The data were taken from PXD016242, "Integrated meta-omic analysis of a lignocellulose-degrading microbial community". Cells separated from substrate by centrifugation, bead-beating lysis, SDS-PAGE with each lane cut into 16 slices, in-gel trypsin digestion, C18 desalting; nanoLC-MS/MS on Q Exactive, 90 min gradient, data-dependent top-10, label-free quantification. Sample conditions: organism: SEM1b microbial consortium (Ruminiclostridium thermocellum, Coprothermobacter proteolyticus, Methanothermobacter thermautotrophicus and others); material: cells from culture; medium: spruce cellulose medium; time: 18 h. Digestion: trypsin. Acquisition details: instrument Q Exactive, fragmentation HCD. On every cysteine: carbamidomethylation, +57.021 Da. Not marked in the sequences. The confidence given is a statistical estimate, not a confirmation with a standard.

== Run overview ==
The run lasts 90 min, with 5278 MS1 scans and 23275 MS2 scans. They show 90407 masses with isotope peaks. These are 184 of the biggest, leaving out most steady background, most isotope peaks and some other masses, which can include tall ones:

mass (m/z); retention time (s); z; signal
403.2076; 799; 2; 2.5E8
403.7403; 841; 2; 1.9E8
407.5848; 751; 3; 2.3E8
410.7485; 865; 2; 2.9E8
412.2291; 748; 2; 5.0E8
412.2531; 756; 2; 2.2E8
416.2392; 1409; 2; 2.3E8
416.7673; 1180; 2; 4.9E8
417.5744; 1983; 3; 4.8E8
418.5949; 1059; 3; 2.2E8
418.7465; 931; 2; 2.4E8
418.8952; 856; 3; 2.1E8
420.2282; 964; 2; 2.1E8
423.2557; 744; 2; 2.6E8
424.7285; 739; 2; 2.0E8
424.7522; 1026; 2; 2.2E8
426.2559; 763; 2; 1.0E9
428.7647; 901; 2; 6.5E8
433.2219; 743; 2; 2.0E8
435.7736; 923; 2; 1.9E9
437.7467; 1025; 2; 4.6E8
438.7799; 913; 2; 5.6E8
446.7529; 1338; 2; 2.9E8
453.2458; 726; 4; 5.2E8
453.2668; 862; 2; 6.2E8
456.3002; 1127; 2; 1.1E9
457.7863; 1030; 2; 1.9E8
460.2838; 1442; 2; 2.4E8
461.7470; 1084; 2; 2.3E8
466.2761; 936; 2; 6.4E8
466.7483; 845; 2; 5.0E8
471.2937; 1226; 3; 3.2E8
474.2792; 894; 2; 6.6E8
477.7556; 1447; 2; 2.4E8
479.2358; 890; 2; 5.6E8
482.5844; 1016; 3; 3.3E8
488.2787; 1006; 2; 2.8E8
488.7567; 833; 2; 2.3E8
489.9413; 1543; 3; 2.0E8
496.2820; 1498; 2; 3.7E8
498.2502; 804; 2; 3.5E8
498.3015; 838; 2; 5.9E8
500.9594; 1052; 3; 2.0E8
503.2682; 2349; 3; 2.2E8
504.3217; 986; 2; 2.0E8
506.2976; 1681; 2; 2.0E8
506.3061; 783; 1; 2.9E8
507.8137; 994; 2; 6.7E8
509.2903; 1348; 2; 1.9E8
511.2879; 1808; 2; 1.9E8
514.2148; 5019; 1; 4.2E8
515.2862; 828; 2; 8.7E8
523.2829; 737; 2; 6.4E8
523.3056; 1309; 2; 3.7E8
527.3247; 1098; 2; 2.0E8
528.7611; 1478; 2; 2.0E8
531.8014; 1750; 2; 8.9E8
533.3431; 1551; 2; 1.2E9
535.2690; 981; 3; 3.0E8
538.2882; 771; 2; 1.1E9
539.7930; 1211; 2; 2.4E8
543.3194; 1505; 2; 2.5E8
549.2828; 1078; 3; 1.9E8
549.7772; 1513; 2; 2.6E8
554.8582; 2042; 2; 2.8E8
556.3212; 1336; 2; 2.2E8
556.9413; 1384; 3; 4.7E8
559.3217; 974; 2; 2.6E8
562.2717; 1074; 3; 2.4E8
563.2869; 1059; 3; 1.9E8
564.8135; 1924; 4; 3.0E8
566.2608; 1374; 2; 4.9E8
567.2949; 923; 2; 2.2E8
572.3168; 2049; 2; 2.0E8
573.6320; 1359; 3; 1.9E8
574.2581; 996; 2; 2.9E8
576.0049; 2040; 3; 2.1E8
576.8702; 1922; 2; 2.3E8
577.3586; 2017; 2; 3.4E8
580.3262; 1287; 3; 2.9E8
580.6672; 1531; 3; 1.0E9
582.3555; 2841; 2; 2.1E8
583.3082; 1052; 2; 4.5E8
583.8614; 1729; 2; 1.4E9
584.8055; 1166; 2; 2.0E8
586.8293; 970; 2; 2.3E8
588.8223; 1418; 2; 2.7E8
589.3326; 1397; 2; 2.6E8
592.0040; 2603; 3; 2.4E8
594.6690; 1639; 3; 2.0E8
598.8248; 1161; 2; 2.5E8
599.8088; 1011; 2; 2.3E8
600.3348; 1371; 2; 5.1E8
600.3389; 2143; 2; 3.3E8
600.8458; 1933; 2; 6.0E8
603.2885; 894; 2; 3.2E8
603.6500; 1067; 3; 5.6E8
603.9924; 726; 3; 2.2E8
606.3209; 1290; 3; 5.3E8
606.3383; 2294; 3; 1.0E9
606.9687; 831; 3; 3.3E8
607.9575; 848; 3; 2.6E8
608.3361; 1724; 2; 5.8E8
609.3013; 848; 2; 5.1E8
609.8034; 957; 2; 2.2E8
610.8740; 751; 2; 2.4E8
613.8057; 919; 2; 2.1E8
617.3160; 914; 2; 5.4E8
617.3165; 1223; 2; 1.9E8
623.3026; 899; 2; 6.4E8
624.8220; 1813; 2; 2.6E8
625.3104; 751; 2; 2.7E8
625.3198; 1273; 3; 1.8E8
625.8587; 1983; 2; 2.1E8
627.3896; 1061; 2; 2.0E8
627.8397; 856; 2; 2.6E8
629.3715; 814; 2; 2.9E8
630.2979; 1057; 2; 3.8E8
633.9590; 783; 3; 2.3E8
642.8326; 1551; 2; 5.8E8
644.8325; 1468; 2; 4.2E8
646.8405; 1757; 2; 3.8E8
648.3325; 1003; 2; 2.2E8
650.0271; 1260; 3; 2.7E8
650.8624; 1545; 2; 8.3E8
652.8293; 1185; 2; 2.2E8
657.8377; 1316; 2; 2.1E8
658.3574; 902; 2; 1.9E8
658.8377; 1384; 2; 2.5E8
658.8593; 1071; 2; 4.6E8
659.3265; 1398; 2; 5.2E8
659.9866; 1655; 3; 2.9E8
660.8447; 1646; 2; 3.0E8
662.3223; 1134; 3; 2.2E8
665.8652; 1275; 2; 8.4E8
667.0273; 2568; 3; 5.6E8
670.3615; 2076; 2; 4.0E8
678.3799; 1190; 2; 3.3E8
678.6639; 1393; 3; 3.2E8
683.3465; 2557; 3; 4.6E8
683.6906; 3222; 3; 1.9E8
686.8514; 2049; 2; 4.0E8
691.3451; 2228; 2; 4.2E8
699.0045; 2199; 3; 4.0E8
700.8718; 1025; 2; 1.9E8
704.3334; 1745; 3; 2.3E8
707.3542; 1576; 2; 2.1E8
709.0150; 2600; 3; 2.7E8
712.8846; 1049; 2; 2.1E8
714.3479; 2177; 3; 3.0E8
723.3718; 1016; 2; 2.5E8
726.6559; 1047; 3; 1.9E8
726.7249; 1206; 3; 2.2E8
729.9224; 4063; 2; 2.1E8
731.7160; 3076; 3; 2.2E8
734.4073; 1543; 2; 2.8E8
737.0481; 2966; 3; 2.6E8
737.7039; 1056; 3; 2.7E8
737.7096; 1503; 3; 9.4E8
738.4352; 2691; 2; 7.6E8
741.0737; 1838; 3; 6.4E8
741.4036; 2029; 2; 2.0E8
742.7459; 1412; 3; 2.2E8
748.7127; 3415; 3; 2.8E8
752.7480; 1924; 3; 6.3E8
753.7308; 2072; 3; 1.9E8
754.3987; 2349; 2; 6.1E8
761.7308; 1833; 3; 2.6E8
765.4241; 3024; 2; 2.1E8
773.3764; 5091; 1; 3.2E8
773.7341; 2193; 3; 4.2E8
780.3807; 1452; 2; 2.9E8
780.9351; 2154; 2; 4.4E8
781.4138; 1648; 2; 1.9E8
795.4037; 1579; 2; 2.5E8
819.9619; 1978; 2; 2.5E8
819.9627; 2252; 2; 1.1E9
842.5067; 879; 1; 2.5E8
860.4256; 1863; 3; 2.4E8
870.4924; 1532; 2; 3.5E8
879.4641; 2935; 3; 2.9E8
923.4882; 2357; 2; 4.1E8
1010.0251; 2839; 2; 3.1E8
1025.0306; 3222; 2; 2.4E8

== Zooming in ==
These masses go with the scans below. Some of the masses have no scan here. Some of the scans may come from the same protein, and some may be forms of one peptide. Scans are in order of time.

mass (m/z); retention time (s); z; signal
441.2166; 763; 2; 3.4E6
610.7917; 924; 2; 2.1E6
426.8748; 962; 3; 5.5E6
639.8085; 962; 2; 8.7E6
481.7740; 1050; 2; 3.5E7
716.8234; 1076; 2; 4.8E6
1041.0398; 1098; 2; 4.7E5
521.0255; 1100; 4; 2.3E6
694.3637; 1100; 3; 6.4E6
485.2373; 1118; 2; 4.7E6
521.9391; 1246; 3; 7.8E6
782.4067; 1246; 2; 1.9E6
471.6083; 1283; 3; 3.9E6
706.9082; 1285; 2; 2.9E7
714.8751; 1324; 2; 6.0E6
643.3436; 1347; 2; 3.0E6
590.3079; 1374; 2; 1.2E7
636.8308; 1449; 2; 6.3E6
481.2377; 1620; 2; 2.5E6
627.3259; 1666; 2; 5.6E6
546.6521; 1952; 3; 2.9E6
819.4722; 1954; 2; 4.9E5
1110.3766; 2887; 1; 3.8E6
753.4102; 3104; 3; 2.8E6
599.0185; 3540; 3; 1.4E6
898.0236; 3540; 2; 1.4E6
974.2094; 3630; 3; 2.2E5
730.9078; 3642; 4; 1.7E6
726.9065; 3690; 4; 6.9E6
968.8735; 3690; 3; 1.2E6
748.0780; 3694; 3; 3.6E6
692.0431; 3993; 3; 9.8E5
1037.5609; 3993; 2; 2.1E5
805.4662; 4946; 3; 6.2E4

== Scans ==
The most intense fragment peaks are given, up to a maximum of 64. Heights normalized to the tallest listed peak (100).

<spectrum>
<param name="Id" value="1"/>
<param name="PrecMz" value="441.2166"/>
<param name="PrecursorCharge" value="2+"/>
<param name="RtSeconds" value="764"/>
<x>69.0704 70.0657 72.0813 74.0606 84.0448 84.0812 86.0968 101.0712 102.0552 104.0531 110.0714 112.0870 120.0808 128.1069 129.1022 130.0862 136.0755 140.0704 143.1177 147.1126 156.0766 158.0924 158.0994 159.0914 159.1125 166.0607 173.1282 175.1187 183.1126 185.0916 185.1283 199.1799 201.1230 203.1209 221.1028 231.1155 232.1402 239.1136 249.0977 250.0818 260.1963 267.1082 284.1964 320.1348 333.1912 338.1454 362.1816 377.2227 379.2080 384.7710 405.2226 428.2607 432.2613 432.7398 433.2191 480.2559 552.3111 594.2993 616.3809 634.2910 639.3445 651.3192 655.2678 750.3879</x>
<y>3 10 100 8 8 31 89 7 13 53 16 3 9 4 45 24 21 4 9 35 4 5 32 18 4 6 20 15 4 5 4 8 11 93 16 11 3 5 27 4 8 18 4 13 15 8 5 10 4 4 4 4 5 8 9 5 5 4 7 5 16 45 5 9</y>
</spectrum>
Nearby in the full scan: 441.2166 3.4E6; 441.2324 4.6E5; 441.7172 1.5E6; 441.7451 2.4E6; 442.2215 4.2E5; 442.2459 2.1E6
Peptide: MVGNTFGR [near certain, 99%]
Ion assignments: y1+ at 175.12, y2+ at 232.14, y3+ at 379.21, y4+ at 480.26, y5+ at 594.30, y6+ at 651.32, y7+ at 750.39, b2+ at 231.12, y1-NH3+ at 158.09, y3-NH3+ at 362.18, y6-NH3+ at 634.29, a2+ at 203.12, immonium V at 72.08, immonium T at 74.06, immonium M at 104.05, immonium R-NH3 at 112.09, immonium F at 120.08

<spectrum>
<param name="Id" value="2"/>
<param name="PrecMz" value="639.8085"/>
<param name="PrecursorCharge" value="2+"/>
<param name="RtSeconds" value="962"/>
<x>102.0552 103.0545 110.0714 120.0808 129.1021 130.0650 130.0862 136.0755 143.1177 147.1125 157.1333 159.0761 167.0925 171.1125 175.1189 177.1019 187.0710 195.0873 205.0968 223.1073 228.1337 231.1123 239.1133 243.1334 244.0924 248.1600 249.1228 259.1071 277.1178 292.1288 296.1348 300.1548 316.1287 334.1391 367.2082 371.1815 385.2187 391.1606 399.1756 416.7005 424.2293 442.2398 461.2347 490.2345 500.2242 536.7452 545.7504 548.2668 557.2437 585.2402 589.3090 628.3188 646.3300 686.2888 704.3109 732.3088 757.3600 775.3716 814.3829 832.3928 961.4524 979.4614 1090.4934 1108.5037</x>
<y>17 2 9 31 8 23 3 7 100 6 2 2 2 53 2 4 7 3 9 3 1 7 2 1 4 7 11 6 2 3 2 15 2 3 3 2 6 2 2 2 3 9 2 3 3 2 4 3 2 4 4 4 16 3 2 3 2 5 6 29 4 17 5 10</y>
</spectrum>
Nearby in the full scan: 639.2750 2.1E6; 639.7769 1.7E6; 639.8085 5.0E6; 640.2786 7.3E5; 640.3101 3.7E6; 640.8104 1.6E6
Peptide: GIEFGEGFGHTK [near certain, 99%]
Ion assignments: y1+ at 147.11, y2+ at 248.16, y3+ at 385.22, y4+ at 442.24, y5+ at 589.31, y6+ at 646.33, y7+ at 775.37, y8+ at 832.39, y8++ at 416.70, y9+ at 979.46, y9++ at 490.23, y10+ at 1108.50, b2+ at 171.11, b3+ at 300.15, y1-H2O+ at 129.10, y1-NH3+ at 130.09, y3-H2O+ at 367.21, y4-H2O+ at 424.23, y6-H2O+ at 628.32, y7-H2O+ at 757.36, y8-H2O+ at 814.38, y9-H2O+ at 961.45, y10-H2O+ at 1090.49, y10-H2O++ at 545.75, a2+ at 143.12, int. GE-CO at 159.08, int. GH-CO at 167.09, int. FG-CO at 177.10, int. GE at 187.07, int. GH at 195.09, int. FG at 205.10, int. HT at 239.11, int. IE at 243.13, int. GEG at 244.09, int. EF-CO at 249.12, int. EF-H2O at 259.11, int. EF at 277.12, int. GHT at 296.13, int. EFG-H2O at 316.13, int. EFG at 334.14, int. FGEG at 391.16, int. GFGH at 399.18, immonium E at 102.06, immonium H at 110.07, immonium F at 120.08

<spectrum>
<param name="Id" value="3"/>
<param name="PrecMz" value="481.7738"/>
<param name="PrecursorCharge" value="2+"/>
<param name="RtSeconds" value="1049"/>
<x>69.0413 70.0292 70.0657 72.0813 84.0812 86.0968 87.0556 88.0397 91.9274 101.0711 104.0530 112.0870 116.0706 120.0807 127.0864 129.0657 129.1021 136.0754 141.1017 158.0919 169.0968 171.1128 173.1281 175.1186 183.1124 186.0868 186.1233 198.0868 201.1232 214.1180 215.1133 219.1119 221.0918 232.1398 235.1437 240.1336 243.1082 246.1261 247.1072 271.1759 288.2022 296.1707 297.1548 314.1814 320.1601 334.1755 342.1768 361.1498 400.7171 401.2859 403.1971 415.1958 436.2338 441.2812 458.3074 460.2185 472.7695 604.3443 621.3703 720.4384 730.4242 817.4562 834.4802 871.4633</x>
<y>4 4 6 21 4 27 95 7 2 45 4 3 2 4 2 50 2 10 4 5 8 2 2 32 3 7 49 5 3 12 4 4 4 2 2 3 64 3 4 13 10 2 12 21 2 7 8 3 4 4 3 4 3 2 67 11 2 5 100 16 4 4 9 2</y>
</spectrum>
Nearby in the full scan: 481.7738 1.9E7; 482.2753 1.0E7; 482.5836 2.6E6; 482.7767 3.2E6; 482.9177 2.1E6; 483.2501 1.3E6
Peptide: unknown

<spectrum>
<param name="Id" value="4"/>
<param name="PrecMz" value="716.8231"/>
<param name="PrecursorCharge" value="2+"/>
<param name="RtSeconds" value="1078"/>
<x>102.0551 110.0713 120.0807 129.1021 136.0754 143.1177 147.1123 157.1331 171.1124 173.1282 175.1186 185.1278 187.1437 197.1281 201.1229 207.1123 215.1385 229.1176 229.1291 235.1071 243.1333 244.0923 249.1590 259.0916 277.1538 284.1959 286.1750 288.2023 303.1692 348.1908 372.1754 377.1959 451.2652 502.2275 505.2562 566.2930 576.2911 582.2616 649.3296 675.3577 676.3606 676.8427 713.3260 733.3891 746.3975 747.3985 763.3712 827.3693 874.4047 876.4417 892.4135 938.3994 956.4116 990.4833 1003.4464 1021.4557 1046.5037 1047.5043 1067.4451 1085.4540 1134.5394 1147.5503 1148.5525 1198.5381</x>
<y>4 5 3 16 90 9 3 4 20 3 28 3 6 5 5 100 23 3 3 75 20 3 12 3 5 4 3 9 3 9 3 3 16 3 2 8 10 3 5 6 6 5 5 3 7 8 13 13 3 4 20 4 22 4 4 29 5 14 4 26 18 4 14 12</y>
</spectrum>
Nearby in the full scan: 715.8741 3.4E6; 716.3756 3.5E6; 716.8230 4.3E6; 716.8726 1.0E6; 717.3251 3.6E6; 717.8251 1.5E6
Peptide: unknown
Part of the spectrum fits: VALTGNEAVAQAMR [z=2] - b2+ at 171.11, y1+ at 175.12, b3+ at 284.20, y3+ at 377.20, y4+ at 505.26, y5+ at 576.29, y6+ at 675.36, y7+ at 746.40, y10+ at 1046.50, y11+ at 1147.55

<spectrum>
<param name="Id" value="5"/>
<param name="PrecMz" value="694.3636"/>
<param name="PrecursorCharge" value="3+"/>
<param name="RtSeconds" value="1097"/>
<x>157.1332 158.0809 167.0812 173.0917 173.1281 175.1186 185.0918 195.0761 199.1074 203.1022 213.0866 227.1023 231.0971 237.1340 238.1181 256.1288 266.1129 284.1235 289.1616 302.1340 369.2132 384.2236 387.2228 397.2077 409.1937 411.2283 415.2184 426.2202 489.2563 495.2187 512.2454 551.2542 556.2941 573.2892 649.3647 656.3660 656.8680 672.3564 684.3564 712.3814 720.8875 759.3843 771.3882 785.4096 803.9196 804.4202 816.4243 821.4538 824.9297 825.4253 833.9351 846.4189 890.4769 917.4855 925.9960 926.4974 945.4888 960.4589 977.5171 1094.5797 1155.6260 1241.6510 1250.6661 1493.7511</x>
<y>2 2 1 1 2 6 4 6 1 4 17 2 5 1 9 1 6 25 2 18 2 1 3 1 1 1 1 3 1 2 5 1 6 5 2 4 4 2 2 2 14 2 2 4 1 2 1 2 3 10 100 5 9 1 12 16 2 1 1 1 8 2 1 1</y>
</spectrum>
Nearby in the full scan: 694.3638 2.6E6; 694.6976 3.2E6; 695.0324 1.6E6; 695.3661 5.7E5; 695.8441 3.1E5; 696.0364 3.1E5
Peptide: ETALPEERPIVSSVFHNR [near certain, 99%]
Ion assignments: y1+ at 175.12, y2+ at 289.16, y3+ at 426.22, y4+ at 573.29, y5+ at 672.36, y6+ at 759.38, y7+ at 846.42, y8+ at 945.49, y10+ at 1155.63, y11++ at 656.37, y12++ at 720.89, y13++ at 785.41, y14++ at 833.94, y15++ at 890.48, y16++ at 926.00, b2+ at 231.10, b3+ at 302.13, b4+ at 415.22, y3-NH3+ at 409.19, y12-NH3++ at 712.38, y14-H2O++ at 824.93, y14-NH3++ at 825.43, y16-NH3++ at 917.49, b2-H2O+ at 213.09, b3-H2O+ at 284.12, b4-H2O+ at 397.21, a2+ at 203.10, a4+ at 387.22, int. TA at 173.09, int. PE-CO at 199.11, int. PE at 227.10, int. PEER at 512.25, y11++ M+1 at 656.87, y16++ M+1 at 926.50

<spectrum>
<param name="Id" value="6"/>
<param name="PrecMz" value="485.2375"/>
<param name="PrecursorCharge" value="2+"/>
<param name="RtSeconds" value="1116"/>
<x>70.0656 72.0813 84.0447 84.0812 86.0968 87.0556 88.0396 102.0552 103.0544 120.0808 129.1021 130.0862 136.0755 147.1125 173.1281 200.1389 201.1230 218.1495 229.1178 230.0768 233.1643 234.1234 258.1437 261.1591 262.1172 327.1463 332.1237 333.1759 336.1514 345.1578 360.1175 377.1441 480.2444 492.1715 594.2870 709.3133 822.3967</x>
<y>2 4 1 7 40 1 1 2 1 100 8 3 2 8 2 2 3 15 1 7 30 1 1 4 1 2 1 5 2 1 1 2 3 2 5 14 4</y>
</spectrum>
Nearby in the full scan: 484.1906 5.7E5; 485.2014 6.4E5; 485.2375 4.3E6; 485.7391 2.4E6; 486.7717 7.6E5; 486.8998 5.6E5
Peptide: FLDNFDAK [near certain, 99%]
Ion assignments: y1+ at 147.11, y2+ at 218.15, y3+ at 333.18, y4+ at 480.24, y5+ at 594.29, y6+ at 709.31, y7+ at 822.40, b2+ at 261.16, y1-H2O+ at 129.10, y1-NH3+ at 130.09, y2-H2O+ at 200.14, y2-NH3+ at 201.12, a2+ at 233.16, int. LD at 229.12, int. DN at 230.08, int. NF-CO at 234.12, int. NF at 262.12, int. DNF at 377.14, int. DNFD at 492.17, immonium K-NH3 at 84.08, immonium L/I at 86.10, immonium N at 87.06, immonium D at 88.04, immonium F at 120.08

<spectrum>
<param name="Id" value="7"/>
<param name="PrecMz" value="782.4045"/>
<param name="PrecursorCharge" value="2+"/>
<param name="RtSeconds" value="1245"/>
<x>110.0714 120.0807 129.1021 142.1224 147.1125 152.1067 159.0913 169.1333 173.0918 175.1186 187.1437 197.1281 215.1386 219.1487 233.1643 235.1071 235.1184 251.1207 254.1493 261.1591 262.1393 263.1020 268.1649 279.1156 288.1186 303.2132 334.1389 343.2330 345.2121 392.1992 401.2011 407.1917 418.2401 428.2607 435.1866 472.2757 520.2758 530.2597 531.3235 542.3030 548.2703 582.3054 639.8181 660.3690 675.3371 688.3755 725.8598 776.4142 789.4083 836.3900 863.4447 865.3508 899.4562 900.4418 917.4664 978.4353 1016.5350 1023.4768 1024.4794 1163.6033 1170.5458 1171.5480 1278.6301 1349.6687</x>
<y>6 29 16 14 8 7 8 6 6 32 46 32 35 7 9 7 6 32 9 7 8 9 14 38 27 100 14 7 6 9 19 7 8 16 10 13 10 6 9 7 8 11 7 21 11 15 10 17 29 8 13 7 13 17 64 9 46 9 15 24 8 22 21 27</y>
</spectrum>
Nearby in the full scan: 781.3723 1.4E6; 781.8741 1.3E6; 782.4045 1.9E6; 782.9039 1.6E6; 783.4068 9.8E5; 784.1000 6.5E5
Peptide: LTADFVQEELDKR [near certain, 99%]
Ion assignments: y1+ at 175.12, y2+ at 303.21, y3+ at 418.24, y4+ at 531.32, y5+ at 660.37, y6+ at 789.41, y7+ at 917.47, y8+ at 1016.54, y9+ at 1163.60, y9++ at 582.31, y10+ at 1278.63, y10++ at 639.82, y11+ at 1349.67, y11++ at 675.34, y12++ at 725.86, b2+ at 215.14, b4+ at 401.20, b5+ at 548.27, y7-H2O+ at 899.46, y7-NH3+ at 900.44, b2-H2O+ at 197.13, b3-H2O+ at 268.16, b5-H2O+ at 530.26, a2+ at 187.14, a5+ at 520.28, int. TA at 173.09, int. DF-CO at 235.11, int. DF at 263.10, int. TAD at 288.12, int. ADF at 334.14, int. TADF at 435.19, immonium F at 120.08
Probable co-eluting peptide: MFIFCSPHNPVGR [z=2] - b2+ at 279.12, b3+ at 392.20, y4+ at 428.26, y5+ at 542.30, y7+ at 776.41, y8+ at 863.44, y9+ at 1023.48, y10+ at 1170.55

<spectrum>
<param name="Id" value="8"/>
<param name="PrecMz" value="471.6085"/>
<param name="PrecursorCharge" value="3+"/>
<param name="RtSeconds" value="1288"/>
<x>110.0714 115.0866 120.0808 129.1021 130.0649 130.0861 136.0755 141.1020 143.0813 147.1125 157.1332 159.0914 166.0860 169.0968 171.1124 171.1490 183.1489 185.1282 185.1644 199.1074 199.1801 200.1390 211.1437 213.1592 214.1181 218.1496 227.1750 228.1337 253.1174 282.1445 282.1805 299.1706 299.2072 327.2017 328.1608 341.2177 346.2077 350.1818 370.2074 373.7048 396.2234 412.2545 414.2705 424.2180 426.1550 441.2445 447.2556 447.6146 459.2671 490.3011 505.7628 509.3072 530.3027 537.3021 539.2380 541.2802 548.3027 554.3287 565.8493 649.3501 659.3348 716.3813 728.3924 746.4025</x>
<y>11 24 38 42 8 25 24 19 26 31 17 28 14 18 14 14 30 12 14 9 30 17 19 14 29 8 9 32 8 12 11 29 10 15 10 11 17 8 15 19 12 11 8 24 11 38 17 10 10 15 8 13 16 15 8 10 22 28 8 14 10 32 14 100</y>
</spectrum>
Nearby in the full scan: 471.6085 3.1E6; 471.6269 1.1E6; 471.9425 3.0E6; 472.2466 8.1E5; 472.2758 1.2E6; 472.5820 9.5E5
Peptide: AAALNIIPTTTGAAK [near certain, 99%]
Ion assignments: y1+ at 147.11, y2+ at 218.15, y4+ at 346.21, y5+ at 447.26, y6+ at 548.30, y7+ at 649.35, y8+ at 746.40, y8++ at 373.70, b2+ at 143.08, b3+ at 214.12, b4+ at 327.20, b5+ at 441.24, b6+ at 554.33, y1-H2O+ at 129.10, y1-NH3+ at 130.09, y2-H2O+ at 200.14, y8-H2O+ at 728.39, b5-NH3+ at 424.22, b6-NH3+ at 537.30, a2+ at 115.09, a4+ at 299.21, int. AL-CO at 157.13, int. PT-CO at 171.11, int. IP-CO at 183.15, int. AL at 185.13, int. PT at 199.11, int. II-CO at 199.18, int. IP at 211.14, int. II at 227.18, int. LN at 228.13, int. ALN at 299.17, int. LNI at 341.22, int. AALN at 370.21, int. ALNI at 412.25

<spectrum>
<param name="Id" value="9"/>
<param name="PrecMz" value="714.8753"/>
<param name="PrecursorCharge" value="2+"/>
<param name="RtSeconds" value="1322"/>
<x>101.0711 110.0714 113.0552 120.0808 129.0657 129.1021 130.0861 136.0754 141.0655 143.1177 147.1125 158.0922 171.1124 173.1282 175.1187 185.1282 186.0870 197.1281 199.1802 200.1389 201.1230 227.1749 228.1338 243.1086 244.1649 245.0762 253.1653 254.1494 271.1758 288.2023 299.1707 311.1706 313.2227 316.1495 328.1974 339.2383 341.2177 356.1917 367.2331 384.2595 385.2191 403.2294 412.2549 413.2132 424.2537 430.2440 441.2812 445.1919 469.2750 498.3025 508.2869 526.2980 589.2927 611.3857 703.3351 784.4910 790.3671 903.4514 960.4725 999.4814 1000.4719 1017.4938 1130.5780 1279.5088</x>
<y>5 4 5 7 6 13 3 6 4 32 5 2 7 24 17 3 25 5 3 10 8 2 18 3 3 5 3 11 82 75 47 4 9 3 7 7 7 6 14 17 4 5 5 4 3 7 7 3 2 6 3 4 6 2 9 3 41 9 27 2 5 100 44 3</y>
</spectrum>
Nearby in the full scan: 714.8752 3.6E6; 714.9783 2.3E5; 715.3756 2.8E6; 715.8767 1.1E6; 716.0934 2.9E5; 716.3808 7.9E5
Peptide: AGGILGGISNGEDIR [near certain, 99%]
Ion assignments: y1+ at 175.12, y2+ at 288.20, y3+ at 403.23, y5+ at 589.29, y6+ at 703.34, y7+ at 790.37, y8+ at 903.45, y9+ at 960.47, y10+ at 1017.49, y11+ at 1130.58, b2+ at 129.07, b3+ at 186.09, b4+ at 299.17, b5+ at 412.25, b6+ at 469.28, b7+ at 526.30, y2-NH3+ at 271.18, y3-H2O+ at 385.22, y10-H2O+ at 999.48, y10-NH3+ at 1000.47, b7-H2O+ at 508.29, a2+ at 101.07, a3+ at 158.09, a5+ at 384.26, a6+ at 441.28, a7+ at 498.30, int. GI-CO at 143.12, int. GI at 171.11, int. IS-CO at 173.13, int. IL-CO at 199.18, int. IS at 201.12, int. IL at 227.17, int. GGI at 228.13, int. ED at 245.08, int. GGIL at 341.22

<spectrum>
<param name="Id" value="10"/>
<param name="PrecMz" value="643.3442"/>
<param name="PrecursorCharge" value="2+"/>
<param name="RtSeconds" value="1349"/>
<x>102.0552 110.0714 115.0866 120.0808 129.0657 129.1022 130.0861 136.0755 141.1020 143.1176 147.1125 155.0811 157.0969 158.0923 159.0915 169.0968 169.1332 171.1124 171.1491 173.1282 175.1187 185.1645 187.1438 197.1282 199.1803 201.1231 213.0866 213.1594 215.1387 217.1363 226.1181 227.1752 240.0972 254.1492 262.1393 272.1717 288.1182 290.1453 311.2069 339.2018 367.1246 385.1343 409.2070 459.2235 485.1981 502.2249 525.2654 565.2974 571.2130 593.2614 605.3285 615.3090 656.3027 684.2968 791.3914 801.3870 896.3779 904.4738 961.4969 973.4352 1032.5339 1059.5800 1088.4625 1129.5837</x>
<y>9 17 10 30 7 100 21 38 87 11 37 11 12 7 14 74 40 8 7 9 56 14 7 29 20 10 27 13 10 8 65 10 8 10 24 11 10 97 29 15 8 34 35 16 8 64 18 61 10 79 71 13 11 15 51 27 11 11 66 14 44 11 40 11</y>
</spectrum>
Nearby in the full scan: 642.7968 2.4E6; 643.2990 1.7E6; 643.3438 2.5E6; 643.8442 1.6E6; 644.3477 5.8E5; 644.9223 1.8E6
Peptide: GVPAGLGEPVFDK [near certain, 99%]
Ion assignments: y1+ at 147.11, y2+ at 262.14, y3+ at 409.21, y5+ at 605.33, y7+ at 791.39, y8+ at 904.47, y9+ at 961.50, y10+ at 1032.53, y11+ at 1129.58, y11++ at 565.30, b2+ at 157.10, b3+ at 254.15, y1-NH3+ at 130.09, a2+ at 129.10, int. PAG at 226.12, int. PAGL at 339.20, int. PVFD at 459.22, int. PAGLGE at 525.27, immonium E at 102.06, immonium F at 120.08

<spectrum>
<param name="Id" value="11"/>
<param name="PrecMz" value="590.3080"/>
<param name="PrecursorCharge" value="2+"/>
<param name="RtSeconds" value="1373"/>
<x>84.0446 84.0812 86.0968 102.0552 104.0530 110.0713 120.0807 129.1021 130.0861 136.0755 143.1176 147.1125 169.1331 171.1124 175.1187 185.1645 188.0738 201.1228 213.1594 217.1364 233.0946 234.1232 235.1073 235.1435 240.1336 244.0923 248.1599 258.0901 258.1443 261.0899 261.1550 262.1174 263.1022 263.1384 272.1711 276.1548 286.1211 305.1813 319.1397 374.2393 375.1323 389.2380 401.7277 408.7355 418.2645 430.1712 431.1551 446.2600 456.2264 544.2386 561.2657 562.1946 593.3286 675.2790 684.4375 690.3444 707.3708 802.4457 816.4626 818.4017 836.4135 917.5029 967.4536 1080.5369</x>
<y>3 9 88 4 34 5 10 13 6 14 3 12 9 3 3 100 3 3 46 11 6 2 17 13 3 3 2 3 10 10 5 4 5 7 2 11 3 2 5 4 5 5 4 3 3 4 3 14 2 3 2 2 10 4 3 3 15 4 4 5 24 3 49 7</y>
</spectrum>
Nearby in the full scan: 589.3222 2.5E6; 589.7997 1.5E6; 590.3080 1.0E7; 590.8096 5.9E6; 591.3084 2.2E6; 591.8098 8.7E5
Peptide: no reliable match

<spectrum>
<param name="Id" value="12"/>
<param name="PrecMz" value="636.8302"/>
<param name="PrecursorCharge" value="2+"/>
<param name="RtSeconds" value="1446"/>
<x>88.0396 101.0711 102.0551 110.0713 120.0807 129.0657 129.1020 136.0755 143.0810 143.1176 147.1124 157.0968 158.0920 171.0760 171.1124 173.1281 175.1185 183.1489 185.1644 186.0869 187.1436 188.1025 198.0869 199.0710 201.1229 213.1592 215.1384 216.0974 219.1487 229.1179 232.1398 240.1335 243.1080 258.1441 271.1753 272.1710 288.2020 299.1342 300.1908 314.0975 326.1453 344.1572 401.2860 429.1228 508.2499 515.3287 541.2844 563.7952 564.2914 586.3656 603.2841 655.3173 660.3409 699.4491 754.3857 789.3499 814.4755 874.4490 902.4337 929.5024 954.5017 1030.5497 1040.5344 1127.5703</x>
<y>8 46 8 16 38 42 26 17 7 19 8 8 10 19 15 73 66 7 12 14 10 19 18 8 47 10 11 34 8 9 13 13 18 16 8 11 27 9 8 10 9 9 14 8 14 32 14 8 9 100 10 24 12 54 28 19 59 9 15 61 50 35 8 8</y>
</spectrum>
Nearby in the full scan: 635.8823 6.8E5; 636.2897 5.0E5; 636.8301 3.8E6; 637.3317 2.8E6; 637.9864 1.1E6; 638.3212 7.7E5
Peptide: GANTDDIANILR [near certain, 99%]
Ion assignments: y1+ at 175.12, y2+ at 288.20, y3+ at 401.29, y4+ at 515.33, y5+ at 586.37, y6+ at 699.45, y7+ at 814.48, y8+ at 929.50, y9+ at 1030.55, b2+ at 129.07, b3+ at 243.11, b4+ at 344.16, y1-NH3+ at 158.09, y2-NH3+ at 271.18, y10-NH3+ at 1127.57, y10-H2O++ at 563.80, y10-NH3++ at 564.29, b4-H2O+ at 326.15, a2+ at 101.07, int. AN at 186.09, int. NT-CO at 188.10, int. NT-H2O at 198.09, int. DI-CO at 201.12, int. NT at 216.10, int. DI at 229.12, immonium D at 88.04

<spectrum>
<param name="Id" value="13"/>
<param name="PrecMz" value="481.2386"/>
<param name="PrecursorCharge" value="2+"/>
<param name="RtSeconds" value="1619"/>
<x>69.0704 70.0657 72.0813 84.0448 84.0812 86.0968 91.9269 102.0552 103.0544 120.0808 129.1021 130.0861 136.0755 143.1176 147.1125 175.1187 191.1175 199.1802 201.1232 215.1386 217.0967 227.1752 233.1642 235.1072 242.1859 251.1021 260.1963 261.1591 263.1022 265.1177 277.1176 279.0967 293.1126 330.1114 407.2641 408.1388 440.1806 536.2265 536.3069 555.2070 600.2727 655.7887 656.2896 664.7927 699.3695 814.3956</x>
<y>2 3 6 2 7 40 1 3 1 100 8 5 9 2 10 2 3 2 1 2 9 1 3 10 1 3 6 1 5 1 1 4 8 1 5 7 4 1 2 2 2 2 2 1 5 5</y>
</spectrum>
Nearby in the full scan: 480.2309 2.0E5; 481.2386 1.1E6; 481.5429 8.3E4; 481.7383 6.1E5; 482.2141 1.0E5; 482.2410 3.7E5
Peptide: FDYEFLK [near certain, 99%]
Ion assignments: y1+ at 147.11, y2+ at 260.20, y3+ at 407.26, y4+ at 536.31, y5+ at 699.37, y6+ at 814.40, b2+ at 263.10, b4+ at 555.21, y1-H2O+ at 129.10, y1-NH3+ at 130.09, y2-H2O+ at 242.19, a2+ at 235.11, int. FL-CO at 233.16, int. DY-CO at 251.10, int. FL at 261.16, int. YE-CO at 265.12, int. EF at 277.12, int. DY at 279.10, int. YE at 293.11, int. DYE at 408.14, int. YEF at 440.18, immonium E-H2O at 84.04, immonium K-NH3 at 84.08, immonium L/I at 86.10, immonium E at 102.06, immonium F at 120.08, immonium Y at 136.08

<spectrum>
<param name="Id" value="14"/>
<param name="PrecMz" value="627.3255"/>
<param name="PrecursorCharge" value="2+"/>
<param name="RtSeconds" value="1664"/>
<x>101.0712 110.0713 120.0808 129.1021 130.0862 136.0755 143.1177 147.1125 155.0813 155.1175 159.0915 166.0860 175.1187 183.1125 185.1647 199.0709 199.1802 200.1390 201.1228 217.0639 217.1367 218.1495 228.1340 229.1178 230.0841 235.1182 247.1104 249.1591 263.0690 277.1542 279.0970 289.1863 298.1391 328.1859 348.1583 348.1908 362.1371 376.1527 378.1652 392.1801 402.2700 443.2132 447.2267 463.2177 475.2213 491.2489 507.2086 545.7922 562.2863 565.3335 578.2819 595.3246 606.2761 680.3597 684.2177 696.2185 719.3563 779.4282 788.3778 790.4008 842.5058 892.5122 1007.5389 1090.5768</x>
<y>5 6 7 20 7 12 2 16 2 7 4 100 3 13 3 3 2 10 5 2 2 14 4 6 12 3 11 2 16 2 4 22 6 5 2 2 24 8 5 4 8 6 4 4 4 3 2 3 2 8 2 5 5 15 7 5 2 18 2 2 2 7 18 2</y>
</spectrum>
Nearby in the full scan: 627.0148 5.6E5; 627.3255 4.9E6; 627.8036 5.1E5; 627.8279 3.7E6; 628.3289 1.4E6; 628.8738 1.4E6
Peptide: not identified

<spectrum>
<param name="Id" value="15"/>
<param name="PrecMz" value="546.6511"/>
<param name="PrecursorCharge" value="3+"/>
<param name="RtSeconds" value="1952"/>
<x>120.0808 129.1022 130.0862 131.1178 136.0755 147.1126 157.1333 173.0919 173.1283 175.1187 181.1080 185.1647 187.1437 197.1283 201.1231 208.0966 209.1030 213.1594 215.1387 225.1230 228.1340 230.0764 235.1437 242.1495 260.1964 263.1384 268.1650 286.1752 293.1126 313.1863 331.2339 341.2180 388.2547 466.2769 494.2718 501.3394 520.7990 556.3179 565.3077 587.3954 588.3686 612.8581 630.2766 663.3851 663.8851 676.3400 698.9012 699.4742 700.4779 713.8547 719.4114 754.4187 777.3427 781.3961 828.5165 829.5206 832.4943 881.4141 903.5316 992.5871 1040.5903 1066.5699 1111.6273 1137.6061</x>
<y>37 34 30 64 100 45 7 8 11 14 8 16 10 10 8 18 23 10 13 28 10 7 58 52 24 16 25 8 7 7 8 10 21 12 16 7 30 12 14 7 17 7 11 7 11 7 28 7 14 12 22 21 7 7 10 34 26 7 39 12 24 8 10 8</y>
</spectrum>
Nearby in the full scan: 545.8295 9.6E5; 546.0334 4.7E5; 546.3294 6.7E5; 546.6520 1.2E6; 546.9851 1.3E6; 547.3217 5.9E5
Peptide: LQATLAHALMSIGAIK [near certain, 99%]
Ion assignments: y1+ at 147.11, y2+ at 260.20, y3+ at 331.23, y4+ at 388.25, y5+ at 501.34, y6+ at 588.37, y7+ at 719.41, y8+ at 832.49, y9+ at 903.53, y10+ at 1040.59, y10++ at 520.80, y11+ at 1111.63, y11++ at 556.32, y12++ at 612.86, y13++ at 663.39, y14++ at 698.90, b2+ at 242.15, b3+ at 313.19, b11+ at 1137.61, y1-H2O+ at 129.10, y1-NH3+ at 130.09, y6-NH3++ at 286.18, y15-NH3++ at 754.42, b2-NH3+ at 225.12, int. AT at 173.09, int. SI-CO at 173.13, int. AH-CO at 181.11, int. TL-CO at 187.14, int. TL-H2O at 197.13, int. SI at 201.12, int. AH at 209.10, int. TL at 215.14, y13++ M+1 at 663.89

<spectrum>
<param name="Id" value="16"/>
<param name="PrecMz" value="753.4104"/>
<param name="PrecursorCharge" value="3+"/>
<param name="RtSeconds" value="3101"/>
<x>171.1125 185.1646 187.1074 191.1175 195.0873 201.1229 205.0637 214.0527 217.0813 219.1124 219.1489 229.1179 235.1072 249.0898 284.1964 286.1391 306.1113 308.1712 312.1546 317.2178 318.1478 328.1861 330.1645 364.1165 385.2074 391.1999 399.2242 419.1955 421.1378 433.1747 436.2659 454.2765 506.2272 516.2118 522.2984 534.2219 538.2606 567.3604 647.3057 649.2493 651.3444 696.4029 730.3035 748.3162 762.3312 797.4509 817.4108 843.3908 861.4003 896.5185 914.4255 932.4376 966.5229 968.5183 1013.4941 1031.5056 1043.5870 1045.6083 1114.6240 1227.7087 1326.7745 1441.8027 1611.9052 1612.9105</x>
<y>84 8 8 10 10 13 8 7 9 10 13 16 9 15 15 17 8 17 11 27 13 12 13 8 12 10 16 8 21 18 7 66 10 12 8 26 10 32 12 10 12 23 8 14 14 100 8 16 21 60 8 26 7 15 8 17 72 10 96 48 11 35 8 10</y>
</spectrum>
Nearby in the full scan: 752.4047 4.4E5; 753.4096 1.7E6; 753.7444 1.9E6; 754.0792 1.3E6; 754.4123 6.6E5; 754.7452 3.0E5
Peptide: AVLDTM(+15.99)GIDVIAFVTEIHGIK [near certain, 99%]
Ion assignments: y3+ at 317.22, y4+ at 454.28, y5+ at 567.36, y6+ at 696.40, y7+ at 797.45, y8+ at 896.52, y9+ at 1043.59, y9++ at 522.30, y10+ at 1114.62, y11+ at 1227.71, y12+ at 1326.77, y13+ at 1441.80, y15+ at 1611.91, b2+ at 171.11, b3+ at 284.20, b4+ at 399.22, b6+ at 647.31, b8+ at 817.41, b9+ at 932.44, b10+ at 1031.51, y4-H2O+ at 436.27, b9-H2O+ at 914.43, b10-H2O+ at 1013.49, int. AF-CO at 191.12, int. HG at 195.09, int. VT at 201.12, int. M(+15.99)G at 205.06, int. DT at 217.08, int. AF at 219.11, int. LD at 229.12, int. TM(+15.99) at 249.09, int. GID at 286.14, int. TM(+15.99)G at 306.11, int. IHG at 308.17, int. LDT-H2O at 312.15, int. M(+15.99)GI at 318.15, int. VLD at 328.19, int. LDT at 330.16, int. DTM(+15.99) at 364.12, int. GIDV at 385.21, int. TM(+15.99)GI at 419.20, int. DTM(+15.99)G at 421.14, int. M(+15.99)GID at 433.17, y15+ M+1 at 1612.91

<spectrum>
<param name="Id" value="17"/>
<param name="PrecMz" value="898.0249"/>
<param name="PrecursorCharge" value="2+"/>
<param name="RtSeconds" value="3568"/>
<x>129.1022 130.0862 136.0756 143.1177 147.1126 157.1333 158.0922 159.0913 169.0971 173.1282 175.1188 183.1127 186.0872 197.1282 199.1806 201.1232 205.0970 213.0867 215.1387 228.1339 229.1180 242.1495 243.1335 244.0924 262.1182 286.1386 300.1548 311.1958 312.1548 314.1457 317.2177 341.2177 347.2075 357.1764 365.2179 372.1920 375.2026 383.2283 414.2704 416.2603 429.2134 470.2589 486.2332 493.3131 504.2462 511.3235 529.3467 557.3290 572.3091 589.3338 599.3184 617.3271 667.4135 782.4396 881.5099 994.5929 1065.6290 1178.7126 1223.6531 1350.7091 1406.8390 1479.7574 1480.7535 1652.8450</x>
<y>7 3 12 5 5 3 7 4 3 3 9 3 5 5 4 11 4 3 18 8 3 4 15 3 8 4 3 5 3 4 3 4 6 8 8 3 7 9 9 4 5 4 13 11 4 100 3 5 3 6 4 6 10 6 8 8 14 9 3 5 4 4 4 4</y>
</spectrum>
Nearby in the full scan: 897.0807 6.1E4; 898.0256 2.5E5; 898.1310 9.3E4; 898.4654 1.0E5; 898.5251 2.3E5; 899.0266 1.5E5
Peptide: ELFGGLIAIVDGVPPGIK [near certain, 99%]
Ion assignments: y1+ at 147.11, y3+ at 317.22, y4+ at 414.27, y5+ at 511.32, y7+ at 667.41, y8+ at 782.44, y9+ at 881.51, y10+ at 994.59, y11+ at 1065.63, y12+ at 1178.71, b2+ at 243.13, b5+ at 504.25, b6+ at 617.33, y1-H2O+ at 129.10, y1-NH3+ at 130.09, b3-H2O+ at 372.19, b4-H2O+ at 429.21, b5-H2O+ at 486.23, b6-H2O+ at 599.32, a2+ at 215.14, a6+ at 589.33, int. VP at 197.13, int. FG at 205.10, int. GGL at 228.13, int. FGG at 262.12, int. GGLI at 341.22, int. PPGI at 365.22, int. LFGG at 375.20

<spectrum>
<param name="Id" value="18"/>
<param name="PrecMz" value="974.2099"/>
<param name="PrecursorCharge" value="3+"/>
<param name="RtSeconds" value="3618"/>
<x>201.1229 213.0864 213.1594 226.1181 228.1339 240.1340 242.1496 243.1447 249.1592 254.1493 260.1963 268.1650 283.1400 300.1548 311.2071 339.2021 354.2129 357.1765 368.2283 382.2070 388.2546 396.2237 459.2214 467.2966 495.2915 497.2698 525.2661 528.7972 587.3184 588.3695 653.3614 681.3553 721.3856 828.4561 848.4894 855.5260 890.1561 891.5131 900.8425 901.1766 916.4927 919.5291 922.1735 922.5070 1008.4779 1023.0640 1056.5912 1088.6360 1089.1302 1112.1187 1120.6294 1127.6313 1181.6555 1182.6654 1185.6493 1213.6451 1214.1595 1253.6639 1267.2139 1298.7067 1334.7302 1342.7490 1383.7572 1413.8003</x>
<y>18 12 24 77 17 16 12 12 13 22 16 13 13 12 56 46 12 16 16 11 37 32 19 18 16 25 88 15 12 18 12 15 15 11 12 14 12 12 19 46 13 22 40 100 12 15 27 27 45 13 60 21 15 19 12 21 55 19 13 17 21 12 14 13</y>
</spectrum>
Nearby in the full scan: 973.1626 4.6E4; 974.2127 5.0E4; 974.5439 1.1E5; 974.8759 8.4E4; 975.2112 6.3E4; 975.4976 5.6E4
Against scan 15, the neutral mass is about 1282.68 Da heavier. The peaks in common include that scan's y2+, y4+ and y6+.
Peptide: GVPAGLGEPVFDKLQATLAHALM(+15.99)SIGAIK [very likely, 90%]
Ion assignments: y2+ at 260.20, y4+ at 388.25, y6+ at 588.37, y8+ at 848.49, y9+ at 919.53, y10+ at 1056.59, y10++ at 528.80, y11+ at 1127.63, y17++ at 891.51, y21++ at 1120.63, y23++ at 1213.65, y25++ at 1298.71, y27+++ at 922.17, b3+ at 254.15, b5+ at 382.21, b6+ at 495.29, b8+ at 681.36, y9-CH4SO+ at 855.53, y21-NH3++ at 1112.12, y23-CH4SO++ at 1181.66, a5+ at 354.21, a6+ at 467.30, a8+ at 653.36, int. PAG at 226.12, int. GLG at 228.13, int. AGL at 242.15, int. VPA at 268.17, int. LGE at 300.15, int. PAGL at 339.20, int. GLGE at 357.18, int. PAGLG at 396.22, int. PVFD at 459.22, int. PAGLGE at 525.27, int. PVFDK at 587.32, y27+++ M+1 at 922.51

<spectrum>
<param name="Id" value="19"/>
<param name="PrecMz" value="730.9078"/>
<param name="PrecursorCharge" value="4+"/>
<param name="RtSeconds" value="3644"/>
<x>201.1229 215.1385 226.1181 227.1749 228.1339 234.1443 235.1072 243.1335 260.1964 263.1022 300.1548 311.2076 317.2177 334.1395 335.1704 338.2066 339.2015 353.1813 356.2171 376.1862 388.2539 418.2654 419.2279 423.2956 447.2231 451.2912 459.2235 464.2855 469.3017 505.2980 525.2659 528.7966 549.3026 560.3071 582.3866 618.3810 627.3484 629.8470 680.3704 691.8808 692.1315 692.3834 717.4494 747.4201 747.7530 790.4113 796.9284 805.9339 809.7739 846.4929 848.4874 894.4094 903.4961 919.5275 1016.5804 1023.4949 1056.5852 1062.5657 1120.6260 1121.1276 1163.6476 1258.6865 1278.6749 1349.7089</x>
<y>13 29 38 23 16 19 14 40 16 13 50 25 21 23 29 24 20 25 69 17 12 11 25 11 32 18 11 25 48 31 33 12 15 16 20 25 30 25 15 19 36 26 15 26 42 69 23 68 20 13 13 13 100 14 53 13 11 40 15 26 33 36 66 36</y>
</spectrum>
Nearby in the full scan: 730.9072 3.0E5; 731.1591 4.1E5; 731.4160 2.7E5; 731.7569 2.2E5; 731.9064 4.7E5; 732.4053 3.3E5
The same neutral mass as scan 18, at another charge and at about the same time. The peaks in common include scan 18's y2+, y4+, y8+, y9+, y10+, y10++ and y21++.
Peptide: GVPAGLGEPVFDKLQATLAHALM(+15.99)SIGAIK [toss-up, 60%]; else none of these [toss-up, 40%]
Ion assignments: y2+ at 260.20, y4+ at 388.25, y8+ at 848.49, y9+ at 919.53, y10+ at 1056.59, y10++ at 528.80, y21++ at 1120.63, y21+++ at 747.42, y27++++ at 691.88, y27++++ M+1 at 692.13, y27++++ M+2 at 692.38, y21+++ M+1 at 747.75, y21++ M+1 at 1121.13
Probable co-eluting peptide: ELLLIPGPTPVSEEVLSALSK [z=3] - y2+ at 234.14, b2+ at 243.13, b3+ at 356.22, y4+ at 418.27, b4+ at 469.30, y5+ at 505.30, b5+ at 582.39, y6+ at 618.38, y7+ at 717.45, y8+ at 846.49, y10+ at 1062.57, y12+ at 1258.69

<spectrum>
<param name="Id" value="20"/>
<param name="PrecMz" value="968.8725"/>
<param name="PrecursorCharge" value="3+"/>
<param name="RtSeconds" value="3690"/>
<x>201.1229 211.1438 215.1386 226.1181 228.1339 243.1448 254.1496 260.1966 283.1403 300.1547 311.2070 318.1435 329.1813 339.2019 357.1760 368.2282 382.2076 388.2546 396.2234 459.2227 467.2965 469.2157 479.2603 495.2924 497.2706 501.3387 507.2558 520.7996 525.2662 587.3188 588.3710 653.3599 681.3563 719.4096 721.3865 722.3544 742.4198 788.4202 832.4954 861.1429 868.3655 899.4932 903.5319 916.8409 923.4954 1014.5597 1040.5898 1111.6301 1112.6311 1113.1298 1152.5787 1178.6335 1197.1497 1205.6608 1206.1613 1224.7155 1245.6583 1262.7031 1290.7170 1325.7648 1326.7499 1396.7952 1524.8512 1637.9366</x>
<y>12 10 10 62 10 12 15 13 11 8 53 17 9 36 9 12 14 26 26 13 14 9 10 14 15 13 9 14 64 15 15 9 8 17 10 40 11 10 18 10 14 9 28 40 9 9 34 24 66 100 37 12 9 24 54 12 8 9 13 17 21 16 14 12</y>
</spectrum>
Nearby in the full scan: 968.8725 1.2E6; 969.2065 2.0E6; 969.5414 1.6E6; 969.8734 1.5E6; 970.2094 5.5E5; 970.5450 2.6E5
Compared with scan 18, this peptide measures about 16.01 Da lighter. Recurring here: that scan's b3+, b5+, b6+, b8+, y2+, y4+ and y6+. Moved by the same mass, divided by the ion's charge: scan 18's y8+ to 832.50, y9+ to 903.53, y10+ to 1040.59, y10++ to 520.80, y11+ to 1111.63.
Peptide: GVPAGLGEPVFDKLQATLAHALMSIGAIK [near certain, 99%]
Ion assignments: y2+ at 260.20, y4+ at 388.25, y5+ at 501.34, y6+ at 588.37, y7+ at 719.41, y8+ at 832.50, y9+ at 903.53, y10+ at 1040.59, y10++ at 520.80, y11+ at 1111.63, y12+ at 1224.72, y13+ at 1325.76, y14+ at 1396.80, y15+ at 1524.85, y16+ at 1637.94, y19++ at 1014.56, y21++ at 1112.63, y23++ at 1205.66, y25++ at 1290.72, y27+++ at 916.84, b3+ at 254.15, b5+ at 382.21, b6+ at 495.29, b8+ at 681.36, y23-NH3++ at 1197.15, a6+ at 467.30, a8+ at 653.36, int. PAG at 226.12, int. GLG at 228.13, int. LGE at 300.15, int. SIGA at 329.18, int. PAGL at 339.20, int. GLGE at 357.18, int. PAGLG at 396.22, int. PVFD at 459.22, int. PAGLGE at 525.27, int. PVFDK at 587.32, y21++ M+1 at 1113.13, y23++ M+1 at 1206.16

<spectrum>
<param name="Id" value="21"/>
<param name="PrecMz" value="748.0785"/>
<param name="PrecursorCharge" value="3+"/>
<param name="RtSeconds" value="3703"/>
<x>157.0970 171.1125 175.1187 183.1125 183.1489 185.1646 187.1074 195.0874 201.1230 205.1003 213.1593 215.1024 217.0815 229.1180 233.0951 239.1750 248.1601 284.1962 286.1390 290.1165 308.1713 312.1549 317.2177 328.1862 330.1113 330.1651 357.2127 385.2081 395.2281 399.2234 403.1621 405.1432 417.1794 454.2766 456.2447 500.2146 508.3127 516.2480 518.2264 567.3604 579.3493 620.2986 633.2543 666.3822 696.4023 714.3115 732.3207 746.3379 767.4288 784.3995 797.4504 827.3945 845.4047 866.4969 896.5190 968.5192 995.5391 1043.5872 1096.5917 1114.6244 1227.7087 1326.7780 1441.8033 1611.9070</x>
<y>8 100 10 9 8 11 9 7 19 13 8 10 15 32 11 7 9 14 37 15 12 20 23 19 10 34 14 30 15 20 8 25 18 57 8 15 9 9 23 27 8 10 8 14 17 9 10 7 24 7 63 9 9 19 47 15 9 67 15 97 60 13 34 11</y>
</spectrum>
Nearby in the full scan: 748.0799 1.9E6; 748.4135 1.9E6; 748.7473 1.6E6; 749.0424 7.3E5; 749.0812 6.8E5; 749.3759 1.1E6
Compared with scan 16, this peptide measures about 16.00 Da lighter. The peaks in common include that scan's y7+, y8+, y9+, y10+, y11+, y12+, y13+ and y15+.
Peptide: AVLDTMGIDVIAFVTEIHGIK [near certain, 99%]
Ion assignments: y3+ at 317.22, y4+ at 454.28, y5+ at 567.36, y6+ at 696.40, y7+ at 797.45, y8+ at 896.52, y9+ at 1043.59, y10+ at 1114.62, y11+ at 1227.71, y12+ at 1326.78, y13+ at 1441.80, y15+ at 1611.91, b2+ at 171.11, b3+ at 284.20, b4+ at 399.22, int. VT-H2O at 183.11, int. VL-CO at 185.16, int. DV-CO at 187.11, int. HG at 195.09, int. VT at 201.12, int. TM-CO at 205.10, int. VL at 213.16, int. DV at 215.10, int. DT at 217.08, int. LD at 229.12, int. TM at 233.10, int. GID at 286.14, int. TMG at 290.12, int. IHG at 308.17, int. LDT-H2O at 312.15, int. VLD at 328.19, int. LDT at 330.17, int. GIDV at 385.21, int. DTMG at 405.14, int. MGID at 417.18

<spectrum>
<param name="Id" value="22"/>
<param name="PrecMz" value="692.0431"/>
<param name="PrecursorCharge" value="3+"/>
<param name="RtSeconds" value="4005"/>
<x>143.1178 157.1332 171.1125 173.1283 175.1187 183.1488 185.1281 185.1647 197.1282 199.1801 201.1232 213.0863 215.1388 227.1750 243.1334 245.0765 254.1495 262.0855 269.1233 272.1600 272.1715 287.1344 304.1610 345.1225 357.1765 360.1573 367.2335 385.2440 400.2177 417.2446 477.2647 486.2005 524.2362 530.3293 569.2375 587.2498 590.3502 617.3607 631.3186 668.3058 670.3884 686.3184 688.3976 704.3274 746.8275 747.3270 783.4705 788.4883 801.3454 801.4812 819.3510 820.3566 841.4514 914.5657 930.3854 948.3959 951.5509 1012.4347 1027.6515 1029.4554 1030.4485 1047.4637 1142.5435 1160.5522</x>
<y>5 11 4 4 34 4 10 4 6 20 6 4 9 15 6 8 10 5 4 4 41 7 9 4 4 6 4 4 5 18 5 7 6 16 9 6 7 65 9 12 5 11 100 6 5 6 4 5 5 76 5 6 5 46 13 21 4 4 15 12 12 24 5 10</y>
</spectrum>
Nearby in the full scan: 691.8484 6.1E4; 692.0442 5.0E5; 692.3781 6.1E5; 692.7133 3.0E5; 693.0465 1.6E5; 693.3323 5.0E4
Peptide: ELNM(+15.99)TVDEVIILASIIER [near certain, 99%]
Ion assignments: y1+ at 175.12, y2+ at 304.16, y3+ at 417.24, y4+ at 530.33, y5+ at 617.36, y6+ at 688.40, y7+ at 801.48, y8+ at 914.57, y9+ at 1027.65, b2+ at 243.13, b3+ at 357.18, b6+ at 704.33, b7+ at 819.35, b8+ at 948.40, b9+ at 1047.46, b10+ at 1160.55, y2-NH3+ at 287.13, y3-NH3+ at 400.22, y6-H2O+ at 670.39, y7-H2O+ at 783.47, b4-H2O+ at 486.20, b5-H2O+ at 587.25, b6-H2O+ at 686.32, b7-H2O+ at 801.35, b8-H2O+ at 930.39, b9-H2O+ at 1029.46, b10-H2O+ at 1142.54, a2+ at 215.14, int. LA-CO at 157.13, int. TV-CO at 173.13, int. LA at 185.13, int. II-CO at 199.18, int. TV at 201.12, int. II at 227.18, int. DE at 245.08, int. LAS-H2O at 254.15, int. NM(+15.99) at 262.09, int. LAS at 272.16, int. ILAS at 385.24

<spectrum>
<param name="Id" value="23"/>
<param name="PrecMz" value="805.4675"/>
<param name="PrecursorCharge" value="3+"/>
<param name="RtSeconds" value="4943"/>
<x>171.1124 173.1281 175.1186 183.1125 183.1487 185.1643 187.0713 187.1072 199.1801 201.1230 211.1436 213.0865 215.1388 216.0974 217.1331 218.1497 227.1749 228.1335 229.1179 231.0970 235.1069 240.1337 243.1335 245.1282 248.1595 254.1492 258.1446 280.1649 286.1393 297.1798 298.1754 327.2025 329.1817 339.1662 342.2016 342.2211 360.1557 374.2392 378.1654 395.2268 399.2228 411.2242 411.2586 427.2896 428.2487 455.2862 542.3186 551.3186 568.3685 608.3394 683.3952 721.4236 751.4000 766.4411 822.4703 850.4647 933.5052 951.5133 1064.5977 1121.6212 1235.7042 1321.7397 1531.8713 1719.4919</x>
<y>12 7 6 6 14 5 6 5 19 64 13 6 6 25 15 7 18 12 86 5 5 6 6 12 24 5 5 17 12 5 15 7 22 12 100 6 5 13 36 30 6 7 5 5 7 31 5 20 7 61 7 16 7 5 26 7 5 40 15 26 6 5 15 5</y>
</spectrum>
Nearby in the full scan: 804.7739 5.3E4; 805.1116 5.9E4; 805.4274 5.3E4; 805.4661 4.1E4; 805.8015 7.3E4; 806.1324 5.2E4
Peptide: DLLLLDVTPLSLGIETLGGVFTK [near certain, 99%]
Ion assignments: y2+ at 248.16, y3+ at 395.23, y5+ at 551.32, y6+ at 608.34, y7+ at 721.42, y8+ at 822.47, y9+ at 951.51, y10+ at 1064.60, y11+ at 1121.62, y13+ at 1321.74, y15+ at 1531.87, y15++ at 766.44, b2+ at 229.12, b3+ at 342.20, b4+ at 455.29, b5+ at 568.37, b6+ at 683.40, y9-H2O+ at 933.51, a2+ at 201.12, a4+ at 427.29, int. LG at 171.11, int. PL-CO at 183.15, int. LL-CO at 199.18, int. PL at 211.14, int. ET-H2O at 213.09, int. TL at 215.14, int. LL at 227.17, int. LGG at 228.13, int. ET at 231.10, int. SLG-H2O at 240.13, int. IE at 243.13, int. SLG at 258.14, int. VTP-H2O at 280.16, int. VTP at 298.18, int. LGGV at 327.20, int. TLGG at 329.18, int. TPLS at 399.22, int. VTPL at 411.26

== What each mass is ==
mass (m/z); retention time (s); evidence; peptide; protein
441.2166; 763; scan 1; MVGNTFGR; aroC
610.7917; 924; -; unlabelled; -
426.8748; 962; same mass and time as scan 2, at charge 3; GIEFGEGFGHTK; aroC
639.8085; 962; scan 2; GIEFGEGFGHTK; aroC
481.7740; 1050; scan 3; unlabelled; -
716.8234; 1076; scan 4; unlabelled; -
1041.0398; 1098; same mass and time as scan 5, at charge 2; ETALPEERPIVSSVFHNR; mltG
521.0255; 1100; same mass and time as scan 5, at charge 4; ETALPEERPIVSSVFHNR; mltG
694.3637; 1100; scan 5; ETALPEERPIVSSVFHNR; mltG
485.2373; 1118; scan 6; FLDNFDAK; mltG
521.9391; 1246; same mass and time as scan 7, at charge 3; LTADFVQEELDKR; aroC
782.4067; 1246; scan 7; LTADFVQEELDKR; aroC
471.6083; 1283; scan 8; AAALNIIPTTTGAAK; gapA
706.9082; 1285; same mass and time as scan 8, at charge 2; AAALNIIPTTTGAAK; gapA
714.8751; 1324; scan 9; AGGILGGISNGEDIR; aroC
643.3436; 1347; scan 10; GVPAGLGEPVFDK; aroC
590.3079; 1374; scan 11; unlabelled; -
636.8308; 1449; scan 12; GANTDDIANILR; mltG
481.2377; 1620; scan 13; FDYEFLK; mltG
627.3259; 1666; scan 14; unlabelled; -
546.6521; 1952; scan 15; LQATLAHALMSIGAIK; aroC
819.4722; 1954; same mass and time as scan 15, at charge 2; LQATLAHALMSIGAIK; aroC
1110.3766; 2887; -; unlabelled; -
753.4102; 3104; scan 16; AVLDTM(+15.99)GIDVIAFVTEIHGIK; aroC
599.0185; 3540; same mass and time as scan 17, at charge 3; ELFGGLIAIVDGVPPGIK; aroC
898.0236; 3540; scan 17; ELFGGLIAIVDGVPPGIK; aroC
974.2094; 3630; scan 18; GVPAGLGEPVFDKLQATLAHALM(+15.99)SIGAIK; aroC
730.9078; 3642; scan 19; GVPAGLGEPVFDKLQATLAHALM(+15.99)SIGAIK (uncertain); aroC, if the peptide is right
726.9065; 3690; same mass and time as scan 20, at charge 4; GVPAGLGEPVFDKLQATLAHALMSIGAIK; aroC
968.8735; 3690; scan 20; GVPAGLGEPVFDKLQATLAHALMSIGAIK; aroC
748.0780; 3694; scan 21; AVLDTMGIDVIAFVTEIHGIK; aroC
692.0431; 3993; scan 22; ELNM(+15.99)TVDEVIILASIIER; mltG
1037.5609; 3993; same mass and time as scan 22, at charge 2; ELNM(+15.99)TVDEVIILASIIER; mltG
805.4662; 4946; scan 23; DLLLLDVTPLSLGIETLGGVFTK; dnaK

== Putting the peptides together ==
- Scans 1, 2, 7, 9, 10, 15, 16, 17, 18, 20 and 21: 9 peptides of Chorismate synthase (aroC, A3DDD8, Acetivibrio thermocellus). These scans cover residues 1-8, 32-62, 162-182, 236-276 and 302-316 of its 394 residues. Scan 19 may belong here too.
- Scans 5, 6, 12, 13 and 22: 5 peptides of Endolytic murein transglycosylase (mltG, A3DE61, Acetivibrio thermocellus). These scans cover residues 73-84, 172-178, 214-221 and 232-267 of its 373 residues.